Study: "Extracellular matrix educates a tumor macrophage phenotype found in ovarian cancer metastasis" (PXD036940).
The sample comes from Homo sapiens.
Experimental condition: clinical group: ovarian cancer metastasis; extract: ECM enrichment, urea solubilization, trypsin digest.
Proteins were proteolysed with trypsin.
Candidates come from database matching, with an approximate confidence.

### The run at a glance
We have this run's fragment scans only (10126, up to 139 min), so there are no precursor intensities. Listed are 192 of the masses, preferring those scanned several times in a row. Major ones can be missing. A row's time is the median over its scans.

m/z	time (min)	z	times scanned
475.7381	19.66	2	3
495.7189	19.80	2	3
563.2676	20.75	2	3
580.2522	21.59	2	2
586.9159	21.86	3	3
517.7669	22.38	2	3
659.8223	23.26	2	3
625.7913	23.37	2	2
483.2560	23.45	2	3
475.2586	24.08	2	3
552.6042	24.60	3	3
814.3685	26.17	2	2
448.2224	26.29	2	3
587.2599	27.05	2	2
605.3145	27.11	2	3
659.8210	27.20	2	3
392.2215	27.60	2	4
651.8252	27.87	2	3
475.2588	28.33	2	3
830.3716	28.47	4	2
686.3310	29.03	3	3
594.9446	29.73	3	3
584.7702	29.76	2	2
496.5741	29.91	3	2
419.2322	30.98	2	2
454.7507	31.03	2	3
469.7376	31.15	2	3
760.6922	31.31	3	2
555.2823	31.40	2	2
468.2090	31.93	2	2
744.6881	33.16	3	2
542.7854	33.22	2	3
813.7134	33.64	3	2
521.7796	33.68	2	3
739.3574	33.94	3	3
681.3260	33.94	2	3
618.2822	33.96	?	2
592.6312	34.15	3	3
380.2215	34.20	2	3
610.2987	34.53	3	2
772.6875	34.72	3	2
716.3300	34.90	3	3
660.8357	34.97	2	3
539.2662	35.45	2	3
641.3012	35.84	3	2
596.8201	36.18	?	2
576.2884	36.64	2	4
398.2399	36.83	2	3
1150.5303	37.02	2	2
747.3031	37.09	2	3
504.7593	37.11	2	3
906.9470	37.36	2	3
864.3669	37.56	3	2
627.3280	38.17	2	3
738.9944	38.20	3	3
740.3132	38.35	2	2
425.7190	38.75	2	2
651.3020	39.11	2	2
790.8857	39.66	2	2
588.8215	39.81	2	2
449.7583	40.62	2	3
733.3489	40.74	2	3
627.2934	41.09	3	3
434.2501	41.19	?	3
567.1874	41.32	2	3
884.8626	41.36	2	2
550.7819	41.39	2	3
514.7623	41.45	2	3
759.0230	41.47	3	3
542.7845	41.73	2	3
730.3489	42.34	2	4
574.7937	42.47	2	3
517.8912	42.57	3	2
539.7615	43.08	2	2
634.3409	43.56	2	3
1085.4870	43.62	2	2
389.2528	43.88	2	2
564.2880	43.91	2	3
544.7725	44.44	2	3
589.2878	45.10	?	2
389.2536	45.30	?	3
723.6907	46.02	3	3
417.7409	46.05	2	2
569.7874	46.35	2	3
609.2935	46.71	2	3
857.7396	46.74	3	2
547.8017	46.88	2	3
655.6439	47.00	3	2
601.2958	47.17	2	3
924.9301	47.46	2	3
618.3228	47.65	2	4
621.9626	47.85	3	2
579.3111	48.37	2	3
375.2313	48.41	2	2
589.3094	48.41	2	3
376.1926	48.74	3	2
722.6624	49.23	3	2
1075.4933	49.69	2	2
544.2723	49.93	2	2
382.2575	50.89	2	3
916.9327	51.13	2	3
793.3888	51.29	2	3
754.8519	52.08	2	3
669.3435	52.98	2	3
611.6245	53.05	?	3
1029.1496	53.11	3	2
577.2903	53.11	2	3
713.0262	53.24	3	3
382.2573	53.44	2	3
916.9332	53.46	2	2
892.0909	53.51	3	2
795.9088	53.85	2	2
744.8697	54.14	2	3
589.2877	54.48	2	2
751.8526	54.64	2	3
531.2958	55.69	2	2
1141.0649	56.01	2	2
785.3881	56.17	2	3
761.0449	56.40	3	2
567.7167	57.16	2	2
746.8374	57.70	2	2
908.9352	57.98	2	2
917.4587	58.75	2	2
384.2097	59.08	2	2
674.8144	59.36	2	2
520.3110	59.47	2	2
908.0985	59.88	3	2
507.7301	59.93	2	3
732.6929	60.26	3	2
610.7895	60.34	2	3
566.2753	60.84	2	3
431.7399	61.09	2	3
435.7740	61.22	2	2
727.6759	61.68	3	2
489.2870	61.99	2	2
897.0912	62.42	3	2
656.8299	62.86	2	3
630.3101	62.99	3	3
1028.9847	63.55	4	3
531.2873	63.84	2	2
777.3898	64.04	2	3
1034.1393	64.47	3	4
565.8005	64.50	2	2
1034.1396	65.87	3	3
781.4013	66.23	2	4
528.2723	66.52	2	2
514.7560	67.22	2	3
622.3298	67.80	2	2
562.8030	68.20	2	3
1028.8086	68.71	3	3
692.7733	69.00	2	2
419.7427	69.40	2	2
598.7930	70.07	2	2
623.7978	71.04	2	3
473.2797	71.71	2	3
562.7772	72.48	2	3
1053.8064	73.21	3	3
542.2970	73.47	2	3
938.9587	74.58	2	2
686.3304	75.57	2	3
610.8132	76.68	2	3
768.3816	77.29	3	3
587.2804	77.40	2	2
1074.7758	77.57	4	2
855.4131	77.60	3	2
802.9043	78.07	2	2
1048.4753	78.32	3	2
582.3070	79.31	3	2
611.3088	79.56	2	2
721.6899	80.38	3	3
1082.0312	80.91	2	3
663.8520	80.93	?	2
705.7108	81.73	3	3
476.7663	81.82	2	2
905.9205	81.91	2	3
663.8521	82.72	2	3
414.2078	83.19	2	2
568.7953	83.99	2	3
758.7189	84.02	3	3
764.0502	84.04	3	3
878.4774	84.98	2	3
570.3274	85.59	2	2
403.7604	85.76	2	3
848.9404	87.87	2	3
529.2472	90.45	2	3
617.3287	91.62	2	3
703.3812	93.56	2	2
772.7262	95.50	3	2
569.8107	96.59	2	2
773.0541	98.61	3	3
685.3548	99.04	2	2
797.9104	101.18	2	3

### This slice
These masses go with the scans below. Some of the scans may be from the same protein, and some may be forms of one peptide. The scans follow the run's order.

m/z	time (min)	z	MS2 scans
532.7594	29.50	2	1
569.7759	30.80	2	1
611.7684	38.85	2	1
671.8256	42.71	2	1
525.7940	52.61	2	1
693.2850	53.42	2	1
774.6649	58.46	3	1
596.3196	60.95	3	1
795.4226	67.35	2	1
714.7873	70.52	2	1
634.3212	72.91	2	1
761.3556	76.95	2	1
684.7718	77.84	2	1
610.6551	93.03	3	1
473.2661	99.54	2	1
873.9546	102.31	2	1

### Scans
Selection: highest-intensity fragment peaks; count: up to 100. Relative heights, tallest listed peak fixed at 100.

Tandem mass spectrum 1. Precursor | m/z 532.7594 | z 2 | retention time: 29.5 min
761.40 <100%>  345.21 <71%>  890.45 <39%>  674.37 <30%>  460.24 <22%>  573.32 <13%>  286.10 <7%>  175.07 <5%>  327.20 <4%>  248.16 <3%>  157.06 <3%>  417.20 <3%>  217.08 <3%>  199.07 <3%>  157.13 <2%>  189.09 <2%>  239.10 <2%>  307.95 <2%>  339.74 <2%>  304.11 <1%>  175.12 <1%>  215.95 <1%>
Proposed sequence: SSESTLDPTK (0.99)
Peak identities: b2-18 157.06, b2 175.07, ST internal 189.09, SE-18 internal 199.07, SE internal 217.08, y2 248.16, b3-18 286.10, b3 304.11, y3-18 327.20, y3 345.21, STLD internal 417.20, y4 460.24, y5 573.32, y6 674.37, y7 761.40, y8 890.45

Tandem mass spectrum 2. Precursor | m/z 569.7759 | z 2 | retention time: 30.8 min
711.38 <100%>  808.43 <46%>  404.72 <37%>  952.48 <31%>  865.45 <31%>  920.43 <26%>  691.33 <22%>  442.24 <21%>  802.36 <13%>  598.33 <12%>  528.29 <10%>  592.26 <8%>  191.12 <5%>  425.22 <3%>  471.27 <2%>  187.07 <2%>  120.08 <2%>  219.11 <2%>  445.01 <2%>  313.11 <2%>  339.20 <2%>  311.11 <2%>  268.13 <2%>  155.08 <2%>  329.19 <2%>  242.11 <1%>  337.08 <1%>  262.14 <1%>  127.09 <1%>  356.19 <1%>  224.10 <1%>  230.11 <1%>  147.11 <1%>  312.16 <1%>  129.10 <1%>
Proposed sequence: GESGPP(ox)GVP(ox)GPR (0.75)
Peak identities: GP-28 internal 127.09, GP internal 155.08, b2 187.07, SGP-18 internal 224.10, SGP internal 242.11, GPP(ox) internal 268.13, y3-17 312.16, b4-18 313.11, y3 329.19, y7(2+) 356.19, y8(2+) 404.72, y4-17 425.22, y4 442.24, y6 598.33, y7 711.38, y8 808.43, y9 865.45, y10 952.48

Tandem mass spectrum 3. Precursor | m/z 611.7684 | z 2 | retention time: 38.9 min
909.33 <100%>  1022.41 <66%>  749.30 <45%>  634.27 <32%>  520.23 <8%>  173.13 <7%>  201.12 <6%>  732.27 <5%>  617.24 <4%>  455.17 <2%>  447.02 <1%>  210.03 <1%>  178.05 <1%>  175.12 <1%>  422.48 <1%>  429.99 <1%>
Proposed sequence: SLLC(cam)DNGQC(cam)R (0.99)
Peak identities: a2 173.13, y1 175.12, b2 201.12, y7(2+) 455.17, y4 520.23, y5 634.27, y6-17 732.27, y6 749.30, y7 909.33, y8 1022.41

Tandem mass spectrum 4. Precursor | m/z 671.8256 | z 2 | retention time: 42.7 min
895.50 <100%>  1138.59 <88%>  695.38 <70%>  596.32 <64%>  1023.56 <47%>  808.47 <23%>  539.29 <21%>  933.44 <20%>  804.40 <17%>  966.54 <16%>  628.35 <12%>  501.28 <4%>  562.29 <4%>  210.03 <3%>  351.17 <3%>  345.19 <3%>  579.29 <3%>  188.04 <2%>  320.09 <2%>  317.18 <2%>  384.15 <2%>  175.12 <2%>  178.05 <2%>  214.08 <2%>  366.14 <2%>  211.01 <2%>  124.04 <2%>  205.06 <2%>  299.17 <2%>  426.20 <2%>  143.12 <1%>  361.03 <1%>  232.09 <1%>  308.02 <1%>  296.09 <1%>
Proposed sequence: GM(ox)DGASIVGPP(ox)GPR (0.45); else GM(ox)DGASIVGPPGP(ox)R (0.25)
The fragments leave the site open.
Peak identities under the best match: y1 175.12, b2 205.06, b3 320.09, b5-64 384.15, y5 539.29, y6-17 579.29, y6 596.32, y7 695.38, y8 808.47, y9 895.50, y10 966.54, y11 1023.56, y12 1138.59

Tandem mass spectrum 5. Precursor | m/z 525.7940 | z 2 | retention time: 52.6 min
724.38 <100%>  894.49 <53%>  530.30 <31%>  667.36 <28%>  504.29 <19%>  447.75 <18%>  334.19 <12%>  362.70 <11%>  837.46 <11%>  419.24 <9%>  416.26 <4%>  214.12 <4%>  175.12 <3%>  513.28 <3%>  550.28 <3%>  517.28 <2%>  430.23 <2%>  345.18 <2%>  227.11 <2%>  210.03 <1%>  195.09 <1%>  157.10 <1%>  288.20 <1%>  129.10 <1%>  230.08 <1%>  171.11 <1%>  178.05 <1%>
Proposed sequence: (carb)-LGLGHNQIR (0.90)
Peak identities: a1 129.10, b1 157.10, GL internal 171.11, y1 175.12, GH internal 195.09, b2 214.12, y2 288.20, y5(2+) 334.19, y6(2+) 362.70, y3 416.26, y7(2+) 419.24, b8-17(2+) 430.23, y8(2+) 447.75, y4-17 513.28, parent-17(2+) 517.28, y4 530.30, y5 667.36, y6 724.38, y7 837.46, y8 894.49

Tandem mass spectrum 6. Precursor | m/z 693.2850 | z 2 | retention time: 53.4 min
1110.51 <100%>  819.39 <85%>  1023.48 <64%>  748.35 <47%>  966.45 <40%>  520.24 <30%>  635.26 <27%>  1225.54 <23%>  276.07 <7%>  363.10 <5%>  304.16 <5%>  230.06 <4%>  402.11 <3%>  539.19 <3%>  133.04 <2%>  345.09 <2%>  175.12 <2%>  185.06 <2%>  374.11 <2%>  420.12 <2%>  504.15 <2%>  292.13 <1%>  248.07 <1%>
Proposed sequence: C(cam)DSGFALDSEER (0.99)
Peak identities: a1 133.04, y1 175.12, a2 248.07, b2 276.07, SGF internal 292.13, y2 304.16, b3-18 345.09, b3 363.10, b4-18 402.11, b4 420.12, y4 520.24, y5 635.26, y6 748.35, y7 819.39, y8 966.45, y9 1023.48, y10 1110.51, y11 1225.54

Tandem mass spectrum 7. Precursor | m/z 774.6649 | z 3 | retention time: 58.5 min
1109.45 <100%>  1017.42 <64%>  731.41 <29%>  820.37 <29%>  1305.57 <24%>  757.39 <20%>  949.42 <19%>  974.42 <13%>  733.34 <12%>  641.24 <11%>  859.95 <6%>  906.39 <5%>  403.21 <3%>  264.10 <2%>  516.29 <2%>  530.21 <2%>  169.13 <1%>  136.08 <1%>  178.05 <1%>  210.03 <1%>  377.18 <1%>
Proposed sequence: (carb)-GYIGTHC(cam)GQPVC(cam)ESGC(cam)LNGGR (0.35)
Peak identities: imm(Y) 136.08, b2 264.10, b3 377.18, y4 403.21, y5 516.29, y7 733.34, y8 820.37, y9 949.42, b9 1017.42, y10 1109.45, y12 1305.57

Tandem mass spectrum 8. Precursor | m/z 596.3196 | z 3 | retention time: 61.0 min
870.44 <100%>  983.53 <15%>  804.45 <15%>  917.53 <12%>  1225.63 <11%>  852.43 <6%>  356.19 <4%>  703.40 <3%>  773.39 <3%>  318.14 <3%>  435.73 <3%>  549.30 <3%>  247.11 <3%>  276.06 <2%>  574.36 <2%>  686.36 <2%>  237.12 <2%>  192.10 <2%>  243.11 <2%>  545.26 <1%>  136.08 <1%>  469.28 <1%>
Proposed sequence: YTAILNQIPSHSSSIR (0.90)
Peak identities: imm(Y) 136.08, a2 237.12, NQ internal 243.11, b2-18 247.11, b3-18 318.14, LNQ internal 356.19, y8(2+) 435.73, ILNQ internal 469.28, y5 549.30, y6 686.36, y7 773.39, y8-18 852.43, y8 870.44, y9 983.53, y11 1225.63

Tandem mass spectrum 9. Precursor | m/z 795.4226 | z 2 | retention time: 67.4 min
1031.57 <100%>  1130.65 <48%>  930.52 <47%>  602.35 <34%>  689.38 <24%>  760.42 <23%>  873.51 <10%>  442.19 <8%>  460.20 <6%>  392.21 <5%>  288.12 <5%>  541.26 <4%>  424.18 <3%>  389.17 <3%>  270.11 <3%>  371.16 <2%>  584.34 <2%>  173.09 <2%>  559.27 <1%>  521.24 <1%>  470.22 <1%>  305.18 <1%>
Proposed sequence: TADTAVTGLASPLSTGK (0.99)
Peak identities: b2 173.09, b3-18 270.11, b3 288.12, y3 305.18, b4-18 371.16, b4 389.17, y4 392.21, b5-18 442.19, b5 460.20, b6-18 541.26, b6 559.27, y6-18 584.34, y6 602.35, y7 689.38, y8 760.42, y9 873.51, y10 930.52, y11 1031.57, y12 1130.65

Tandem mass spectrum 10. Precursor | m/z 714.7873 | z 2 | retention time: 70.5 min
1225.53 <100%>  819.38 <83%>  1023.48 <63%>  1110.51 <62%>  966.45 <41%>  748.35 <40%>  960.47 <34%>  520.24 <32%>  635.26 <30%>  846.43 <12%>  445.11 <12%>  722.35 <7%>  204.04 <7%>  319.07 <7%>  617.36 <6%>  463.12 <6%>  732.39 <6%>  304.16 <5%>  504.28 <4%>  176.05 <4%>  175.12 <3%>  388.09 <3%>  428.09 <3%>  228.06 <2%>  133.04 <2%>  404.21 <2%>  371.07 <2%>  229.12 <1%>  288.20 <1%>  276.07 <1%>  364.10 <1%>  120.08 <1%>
Relative to scan 6, this peptide measures about 43.00 Da heavier. Shared peaks include that scan's y4, y5, y6, y7, y8, y9, y10 and y11. Moved by the same mass: scan 6's b2 to 319.07, b4 to 463.12.
Proposed sequence: (carb)-C(cam)DSGFALDSEER (0.90)
Peak identities: imm(F) 120.08, imm(C(cam)) 133.04, y1 175.12, a1 176.05, b1 204.04, LD internal 229.12, y2 304.16, b2 319.07, b3-18 388.09, b4-18 445.11, b4 463.12, y4 520.24, y5 635.26, y6 748.35, y7 819.38, y8 966.45, y9 1023.48, y10 1110.51, y11 1225.53

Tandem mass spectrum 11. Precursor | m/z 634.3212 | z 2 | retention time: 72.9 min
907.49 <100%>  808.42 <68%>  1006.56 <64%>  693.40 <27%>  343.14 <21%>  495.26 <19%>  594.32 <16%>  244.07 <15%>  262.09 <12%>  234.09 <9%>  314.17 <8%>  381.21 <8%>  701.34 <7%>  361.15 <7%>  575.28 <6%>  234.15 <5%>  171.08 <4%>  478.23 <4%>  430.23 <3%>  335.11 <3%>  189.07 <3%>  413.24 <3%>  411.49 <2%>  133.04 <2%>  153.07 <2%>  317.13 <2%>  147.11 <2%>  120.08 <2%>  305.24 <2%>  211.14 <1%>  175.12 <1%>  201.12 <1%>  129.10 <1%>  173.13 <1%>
Proposed sequence: C(cam)TVVDVVNFSK (0.99)
Peak identities: imm(F) 120.08, y1-18 129.10, a1 133.04, y1 147.11, TV-28 internal 173.13, TV internal 201.12, a2 234.09, y2 234.15, b2-18 244.07, b2 262.09, VVD internal 314.17, b3-18 343.14, b3 361.15, y3 381.21, VVDV internal 413.24, y4-17 478.23, y4 495.26, y5 594.32, y6 693.40, y7 808.42, y8 907.49, y9 1006.56

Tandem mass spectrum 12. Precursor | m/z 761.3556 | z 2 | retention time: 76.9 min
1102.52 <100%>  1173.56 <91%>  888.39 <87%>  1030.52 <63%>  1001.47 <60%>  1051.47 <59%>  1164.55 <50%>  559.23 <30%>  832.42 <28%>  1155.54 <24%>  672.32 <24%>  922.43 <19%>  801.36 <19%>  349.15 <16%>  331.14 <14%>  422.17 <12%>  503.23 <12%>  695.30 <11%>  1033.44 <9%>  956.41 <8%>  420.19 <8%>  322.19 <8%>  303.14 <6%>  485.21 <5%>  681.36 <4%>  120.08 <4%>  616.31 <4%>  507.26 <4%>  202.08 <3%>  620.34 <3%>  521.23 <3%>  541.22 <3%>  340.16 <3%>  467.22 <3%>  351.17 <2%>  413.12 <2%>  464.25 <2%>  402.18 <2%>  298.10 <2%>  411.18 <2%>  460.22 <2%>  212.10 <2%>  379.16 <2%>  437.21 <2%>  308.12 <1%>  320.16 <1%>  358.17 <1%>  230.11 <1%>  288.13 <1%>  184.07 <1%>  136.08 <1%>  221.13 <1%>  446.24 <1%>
Proposed sequence: (carb)-GTFATLSELHC(cam)DK (0.70)
Peak identities: imm(F) 120.08, b2-18 184.07, b2 202.08, HC(cam) internal 298.10, TFA internal 320.16, b3-18 331.14, b3 349.15, b4-18 402.18, LHC(cam) internal 411.18, HC(cam)D internal 413.12, b4 420.19, y3 422.17, SELH internal 467.22, b5-18 503.23, b5 521.23, y4-18 541.22, y4 559.23, b6-18 616.31, y5 672.32, y6 801.36, y7 888.39, y8 1001.47, y9 1102.52, y10-18 1155.54, y10 1173.56

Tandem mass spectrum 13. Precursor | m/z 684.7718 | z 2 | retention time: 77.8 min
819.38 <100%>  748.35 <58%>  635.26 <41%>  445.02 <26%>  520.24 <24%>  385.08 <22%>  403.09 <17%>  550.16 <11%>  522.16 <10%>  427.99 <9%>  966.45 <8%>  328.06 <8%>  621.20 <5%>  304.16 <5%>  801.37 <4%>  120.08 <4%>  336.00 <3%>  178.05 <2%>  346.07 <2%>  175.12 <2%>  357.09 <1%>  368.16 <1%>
Compared with scan 6, this peptide measures about 17.03 Da lighter. The peaks in common include scan 6's y1, y2, y4, y5, y6, y7 and y8. Shifted by that mass: that scan's b3 to 346.07, b4 to 403.09.
Proposed sequence: C(pyrocam)DSGFALDSEER (0.70)
Peak identities: imm(F) 120.08, y1 175.12, y2 304.16, b3-18 328.06, b3 346.07, b4-18 385.08, b4 403.09, y4 520.24, a5 522.16, b5 550.16, b6 621.20, y5 635.26, y6 748.35, y7-18 801.37, y7 819.38, y8 966.45

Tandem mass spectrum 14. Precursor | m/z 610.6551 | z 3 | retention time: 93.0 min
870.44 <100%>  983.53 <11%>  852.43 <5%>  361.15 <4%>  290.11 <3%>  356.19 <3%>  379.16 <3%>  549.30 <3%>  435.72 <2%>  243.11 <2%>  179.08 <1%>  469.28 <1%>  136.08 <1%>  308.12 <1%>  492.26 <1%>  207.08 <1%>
Proposed sequence: (carb)-YTAILNQIPSHSSSIR (0.40)
Peak identities: imm(Y) 136.08, a1 179.08, b1 207.08, NQ internal 243.11, b2-18 290.11, b2 308.12, LNQ internal 356.19, b3-18 361.15, b3 379.16, y8(2+) 435.72, ILNQ internal 469.28, y5 549.30, y8-18 852.43, y8 870.44, y9 983.53

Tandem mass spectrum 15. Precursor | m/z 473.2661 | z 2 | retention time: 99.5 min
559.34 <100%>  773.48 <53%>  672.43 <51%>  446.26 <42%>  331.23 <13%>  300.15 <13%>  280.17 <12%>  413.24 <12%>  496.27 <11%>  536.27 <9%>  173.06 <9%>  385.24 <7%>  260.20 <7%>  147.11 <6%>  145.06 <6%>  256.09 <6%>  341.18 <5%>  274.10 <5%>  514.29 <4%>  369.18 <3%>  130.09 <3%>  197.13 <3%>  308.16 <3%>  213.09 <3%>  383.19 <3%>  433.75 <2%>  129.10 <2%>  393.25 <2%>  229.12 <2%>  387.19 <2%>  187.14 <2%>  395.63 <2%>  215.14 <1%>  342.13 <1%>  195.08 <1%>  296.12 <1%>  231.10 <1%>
Proposed sequence: (carb)-ETLLDAIK (0.85)
Peak identities: y1-18 129.10, y1-17 130.09, a1 145.06, y1 147.11, b1 173.06, TL-28 internal 187.14, TL-18 internal 197.13, TL internal 215.14, LD internal 229.12, b2-18 256.09, y2 260.20, b2 274.10, LDA internal 300.15, y3 331.23, b3-18 369.18, b3 387.19, LLDA internal 413.24, y4 446.26, y5 559.34, y6 672.43, y7 773.48

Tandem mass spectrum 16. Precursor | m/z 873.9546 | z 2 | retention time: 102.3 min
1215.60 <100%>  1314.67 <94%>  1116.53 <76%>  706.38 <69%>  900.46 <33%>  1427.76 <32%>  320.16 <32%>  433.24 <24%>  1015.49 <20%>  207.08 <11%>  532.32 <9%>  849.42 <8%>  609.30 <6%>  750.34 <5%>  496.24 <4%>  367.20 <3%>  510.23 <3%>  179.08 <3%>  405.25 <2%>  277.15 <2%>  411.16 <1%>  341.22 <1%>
Proposed sequence: (carb)-YLIVVTDGHPLEGYK (0.80)
Peak identities: a1 179.08, b1 207.08, b2 320.16, y3 367.20, a3 405.25, TDGH internal 411.16, b3 433.24, y4 496.24, b4 532.32, y6 706.38, y8 900.46, y9 1015.49, y10 1116.53, y11 1215.60, y12 1314.67, y13 1427.76

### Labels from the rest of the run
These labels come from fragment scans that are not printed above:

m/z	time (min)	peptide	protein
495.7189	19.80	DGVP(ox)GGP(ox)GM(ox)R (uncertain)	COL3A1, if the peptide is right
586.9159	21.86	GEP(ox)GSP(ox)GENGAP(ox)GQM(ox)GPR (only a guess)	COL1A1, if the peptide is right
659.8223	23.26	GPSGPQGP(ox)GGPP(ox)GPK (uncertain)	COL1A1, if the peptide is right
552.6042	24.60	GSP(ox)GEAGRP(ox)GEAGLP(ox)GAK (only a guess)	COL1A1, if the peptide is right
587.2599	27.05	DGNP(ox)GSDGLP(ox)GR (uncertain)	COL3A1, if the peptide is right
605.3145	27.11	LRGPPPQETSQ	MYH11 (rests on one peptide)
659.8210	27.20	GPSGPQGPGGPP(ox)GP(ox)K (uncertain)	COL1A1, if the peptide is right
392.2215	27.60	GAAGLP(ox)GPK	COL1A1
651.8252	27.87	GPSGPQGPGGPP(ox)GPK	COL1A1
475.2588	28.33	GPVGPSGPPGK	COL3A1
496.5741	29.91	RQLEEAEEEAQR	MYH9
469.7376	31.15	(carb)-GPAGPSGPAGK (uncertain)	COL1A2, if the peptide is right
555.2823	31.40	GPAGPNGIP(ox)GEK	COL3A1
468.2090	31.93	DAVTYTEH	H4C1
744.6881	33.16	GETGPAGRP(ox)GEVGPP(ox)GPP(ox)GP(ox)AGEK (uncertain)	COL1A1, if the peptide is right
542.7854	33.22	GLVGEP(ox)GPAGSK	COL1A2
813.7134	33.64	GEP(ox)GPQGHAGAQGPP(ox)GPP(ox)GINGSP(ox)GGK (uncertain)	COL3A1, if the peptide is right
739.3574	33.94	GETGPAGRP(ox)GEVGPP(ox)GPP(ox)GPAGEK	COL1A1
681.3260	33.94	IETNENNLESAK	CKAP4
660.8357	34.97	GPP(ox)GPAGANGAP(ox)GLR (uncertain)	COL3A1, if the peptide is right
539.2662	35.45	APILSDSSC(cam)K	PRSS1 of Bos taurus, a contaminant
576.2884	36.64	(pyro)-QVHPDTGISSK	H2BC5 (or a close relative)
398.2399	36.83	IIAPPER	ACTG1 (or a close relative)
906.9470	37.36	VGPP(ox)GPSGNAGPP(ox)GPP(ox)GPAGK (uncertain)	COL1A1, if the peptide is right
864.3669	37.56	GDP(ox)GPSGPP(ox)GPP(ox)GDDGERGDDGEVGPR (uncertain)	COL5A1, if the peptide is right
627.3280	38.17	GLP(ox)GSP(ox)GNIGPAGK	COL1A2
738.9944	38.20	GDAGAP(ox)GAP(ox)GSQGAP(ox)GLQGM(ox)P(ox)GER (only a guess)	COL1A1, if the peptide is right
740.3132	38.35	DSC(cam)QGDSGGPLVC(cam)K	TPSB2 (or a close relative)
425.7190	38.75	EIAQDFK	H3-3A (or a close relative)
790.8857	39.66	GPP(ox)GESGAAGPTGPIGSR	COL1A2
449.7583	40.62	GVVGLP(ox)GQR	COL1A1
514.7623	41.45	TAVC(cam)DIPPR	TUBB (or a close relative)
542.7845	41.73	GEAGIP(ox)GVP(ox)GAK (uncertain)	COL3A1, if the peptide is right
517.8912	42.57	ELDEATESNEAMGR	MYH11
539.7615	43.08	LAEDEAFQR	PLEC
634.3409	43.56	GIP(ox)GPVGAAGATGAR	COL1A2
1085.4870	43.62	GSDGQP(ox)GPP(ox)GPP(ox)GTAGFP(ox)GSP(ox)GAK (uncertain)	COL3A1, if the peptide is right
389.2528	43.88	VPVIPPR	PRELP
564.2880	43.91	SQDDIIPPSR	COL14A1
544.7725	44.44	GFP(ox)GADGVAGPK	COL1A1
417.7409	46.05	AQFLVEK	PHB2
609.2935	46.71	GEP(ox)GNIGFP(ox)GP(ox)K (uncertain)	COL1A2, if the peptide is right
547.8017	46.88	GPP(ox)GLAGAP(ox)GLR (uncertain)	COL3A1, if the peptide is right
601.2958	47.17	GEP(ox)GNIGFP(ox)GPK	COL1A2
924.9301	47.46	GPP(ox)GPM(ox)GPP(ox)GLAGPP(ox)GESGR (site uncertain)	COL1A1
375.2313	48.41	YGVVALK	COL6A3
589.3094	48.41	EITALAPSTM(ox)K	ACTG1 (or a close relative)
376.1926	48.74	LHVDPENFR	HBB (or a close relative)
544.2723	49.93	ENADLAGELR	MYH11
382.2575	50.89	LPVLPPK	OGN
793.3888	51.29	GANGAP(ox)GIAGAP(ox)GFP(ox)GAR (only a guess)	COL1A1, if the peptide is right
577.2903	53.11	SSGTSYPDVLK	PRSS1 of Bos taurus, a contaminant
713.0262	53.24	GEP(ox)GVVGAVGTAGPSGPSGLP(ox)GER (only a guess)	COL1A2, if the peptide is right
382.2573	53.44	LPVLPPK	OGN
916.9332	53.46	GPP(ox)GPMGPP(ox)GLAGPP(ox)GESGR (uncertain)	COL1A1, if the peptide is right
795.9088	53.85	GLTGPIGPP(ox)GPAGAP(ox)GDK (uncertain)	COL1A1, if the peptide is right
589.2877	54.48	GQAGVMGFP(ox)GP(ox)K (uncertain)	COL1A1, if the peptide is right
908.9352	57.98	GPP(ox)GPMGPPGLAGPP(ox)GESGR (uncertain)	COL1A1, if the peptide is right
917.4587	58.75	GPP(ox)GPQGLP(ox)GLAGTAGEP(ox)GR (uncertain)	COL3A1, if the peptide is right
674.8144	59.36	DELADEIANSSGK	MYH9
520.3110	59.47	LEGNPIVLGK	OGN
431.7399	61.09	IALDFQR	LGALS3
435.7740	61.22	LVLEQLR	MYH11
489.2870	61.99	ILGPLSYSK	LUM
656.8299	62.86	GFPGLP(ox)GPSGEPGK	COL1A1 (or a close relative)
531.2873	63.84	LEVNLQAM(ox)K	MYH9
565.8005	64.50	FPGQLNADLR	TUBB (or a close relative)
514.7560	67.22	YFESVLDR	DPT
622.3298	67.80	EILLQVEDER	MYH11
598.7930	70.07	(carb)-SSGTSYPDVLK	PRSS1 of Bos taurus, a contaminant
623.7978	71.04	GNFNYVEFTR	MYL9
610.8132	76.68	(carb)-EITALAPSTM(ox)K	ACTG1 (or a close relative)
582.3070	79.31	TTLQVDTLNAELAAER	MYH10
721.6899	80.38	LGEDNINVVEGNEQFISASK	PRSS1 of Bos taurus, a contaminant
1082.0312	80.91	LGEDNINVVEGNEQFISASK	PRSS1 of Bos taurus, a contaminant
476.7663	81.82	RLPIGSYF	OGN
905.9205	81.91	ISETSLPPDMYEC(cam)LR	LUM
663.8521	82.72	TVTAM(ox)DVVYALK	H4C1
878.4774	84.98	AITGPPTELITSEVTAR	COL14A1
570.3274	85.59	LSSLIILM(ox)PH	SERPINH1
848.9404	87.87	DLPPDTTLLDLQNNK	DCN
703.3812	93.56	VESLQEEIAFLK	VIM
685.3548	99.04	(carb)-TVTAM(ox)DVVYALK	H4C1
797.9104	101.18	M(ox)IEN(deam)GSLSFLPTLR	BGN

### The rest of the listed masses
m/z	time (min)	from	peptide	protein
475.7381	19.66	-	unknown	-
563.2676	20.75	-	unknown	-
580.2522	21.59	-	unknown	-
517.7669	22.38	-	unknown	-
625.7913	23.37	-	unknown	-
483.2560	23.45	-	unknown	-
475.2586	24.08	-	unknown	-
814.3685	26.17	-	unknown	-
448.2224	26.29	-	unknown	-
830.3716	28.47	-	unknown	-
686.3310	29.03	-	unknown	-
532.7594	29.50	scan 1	SSESTLDPTK	FBN1
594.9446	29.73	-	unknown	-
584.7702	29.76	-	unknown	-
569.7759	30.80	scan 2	GESGPP(ox)GVP(ox)GPR (uncertain)	COL8A2, if the peptide is right
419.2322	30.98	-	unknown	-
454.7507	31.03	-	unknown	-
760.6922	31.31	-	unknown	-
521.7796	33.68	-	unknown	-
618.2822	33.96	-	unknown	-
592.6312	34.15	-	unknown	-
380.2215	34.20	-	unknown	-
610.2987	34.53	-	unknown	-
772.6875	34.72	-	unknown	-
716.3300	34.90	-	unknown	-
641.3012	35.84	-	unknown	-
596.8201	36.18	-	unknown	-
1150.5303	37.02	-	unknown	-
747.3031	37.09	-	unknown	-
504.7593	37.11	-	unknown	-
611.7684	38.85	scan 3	SLLC(cam)DNGQC(cam)R	FBN1
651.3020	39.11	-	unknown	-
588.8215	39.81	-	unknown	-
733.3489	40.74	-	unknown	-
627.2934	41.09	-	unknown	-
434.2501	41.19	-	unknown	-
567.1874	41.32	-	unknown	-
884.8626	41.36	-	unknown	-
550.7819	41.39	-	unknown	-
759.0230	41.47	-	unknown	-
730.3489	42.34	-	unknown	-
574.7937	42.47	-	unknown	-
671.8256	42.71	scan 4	GM(ox)DGASIVGPP(ox)GPR (only a guess)	COL15A1, if the peptide is right
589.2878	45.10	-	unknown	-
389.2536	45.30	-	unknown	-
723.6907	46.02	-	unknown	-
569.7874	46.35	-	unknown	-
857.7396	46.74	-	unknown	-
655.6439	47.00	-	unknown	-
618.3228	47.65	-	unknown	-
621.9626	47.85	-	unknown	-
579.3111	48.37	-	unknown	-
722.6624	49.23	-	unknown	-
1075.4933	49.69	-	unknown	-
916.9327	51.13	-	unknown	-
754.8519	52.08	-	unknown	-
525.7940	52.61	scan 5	(carb)-LGLGHNQIR	BGN
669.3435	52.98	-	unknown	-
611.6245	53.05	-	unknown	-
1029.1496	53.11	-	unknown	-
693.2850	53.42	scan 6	C(cam)DSGFALDSEER	FBN1
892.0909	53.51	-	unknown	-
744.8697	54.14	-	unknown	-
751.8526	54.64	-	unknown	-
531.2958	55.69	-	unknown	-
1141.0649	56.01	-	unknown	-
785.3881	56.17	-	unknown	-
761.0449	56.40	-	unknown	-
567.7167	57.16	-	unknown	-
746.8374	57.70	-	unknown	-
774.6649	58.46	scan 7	(carb)-GYIGTHC(cam)GQPVC(cam)ESGC(cam)LNGGR (only a guess)	FBN1, if the peptide is right
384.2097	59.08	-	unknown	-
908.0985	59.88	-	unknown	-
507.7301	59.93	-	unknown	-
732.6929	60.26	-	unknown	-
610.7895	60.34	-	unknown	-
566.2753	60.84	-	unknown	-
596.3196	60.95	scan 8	YTAILNQIPSHSSSIR	COL14A1
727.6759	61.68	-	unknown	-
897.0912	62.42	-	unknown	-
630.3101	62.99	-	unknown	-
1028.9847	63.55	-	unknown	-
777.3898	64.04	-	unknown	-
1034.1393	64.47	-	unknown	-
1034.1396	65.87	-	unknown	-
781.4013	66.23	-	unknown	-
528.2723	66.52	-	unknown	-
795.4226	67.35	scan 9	TADTAVTGLASPLSTGK	COL15A1
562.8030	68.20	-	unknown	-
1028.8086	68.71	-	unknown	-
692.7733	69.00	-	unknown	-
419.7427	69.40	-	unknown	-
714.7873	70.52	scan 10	(carb)-C(cam)DSGFALDSEER	FBN1
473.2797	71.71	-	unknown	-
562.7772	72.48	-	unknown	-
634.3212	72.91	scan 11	C(cam)TVVDVVNFSK	FMOD
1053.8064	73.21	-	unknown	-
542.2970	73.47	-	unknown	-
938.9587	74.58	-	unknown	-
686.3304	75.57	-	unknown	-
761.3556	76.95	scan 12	(carb)-GTFATLSELHC(cam)DK (uncertain)	HBB (or a close relative), if the peptide is right
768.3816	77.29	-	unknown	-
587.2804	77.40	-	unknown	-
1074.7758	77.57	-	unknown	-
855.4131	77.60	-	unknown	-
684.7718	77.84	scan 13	C(pyrocam)DSGFALDSEER (uncertain)	FBN1, if the peptide is right
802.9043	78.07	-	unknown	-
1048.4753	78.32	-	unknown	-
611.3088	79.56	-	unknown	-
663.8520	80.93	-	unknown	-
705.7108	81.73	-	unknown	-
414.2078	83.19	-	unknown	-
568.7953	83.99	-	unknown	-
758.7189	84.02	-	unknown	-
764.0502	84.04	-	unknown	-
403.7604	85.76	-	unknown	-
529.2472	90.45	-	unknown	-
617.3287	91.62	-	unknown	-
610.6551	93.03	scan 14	(carb)-YTAILNQIPSHSSSIR (only a guess)	COL14A1, if the peptide is right
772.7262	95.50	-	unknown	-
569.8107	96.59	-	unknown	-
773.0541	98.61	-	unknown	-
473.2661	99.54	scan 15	(carb)-ETLLDAIK	COL14A1
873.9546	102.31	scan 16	(carb)-YLIVVTDGHPLEGYK (uncertain)	COL6A1, if the peptide is right

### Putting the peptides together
- Scans 1, 3, 6 and 10: 3 peptides of Fibrillin-1 (FBN1, P35555). These scans cover residues 773-782, 833-842 and 1055-1066 of its 2871 residues. Scans 7 and 13 may belong here too.
- Scans 8 and 15: 2 peptides of Collagen alpha-1(XIV) chain (COL14A1, Q05707). These scans cover residues 1094-1101 and 1635-1650 of its 1796 residues. Scan 14 may belong here too.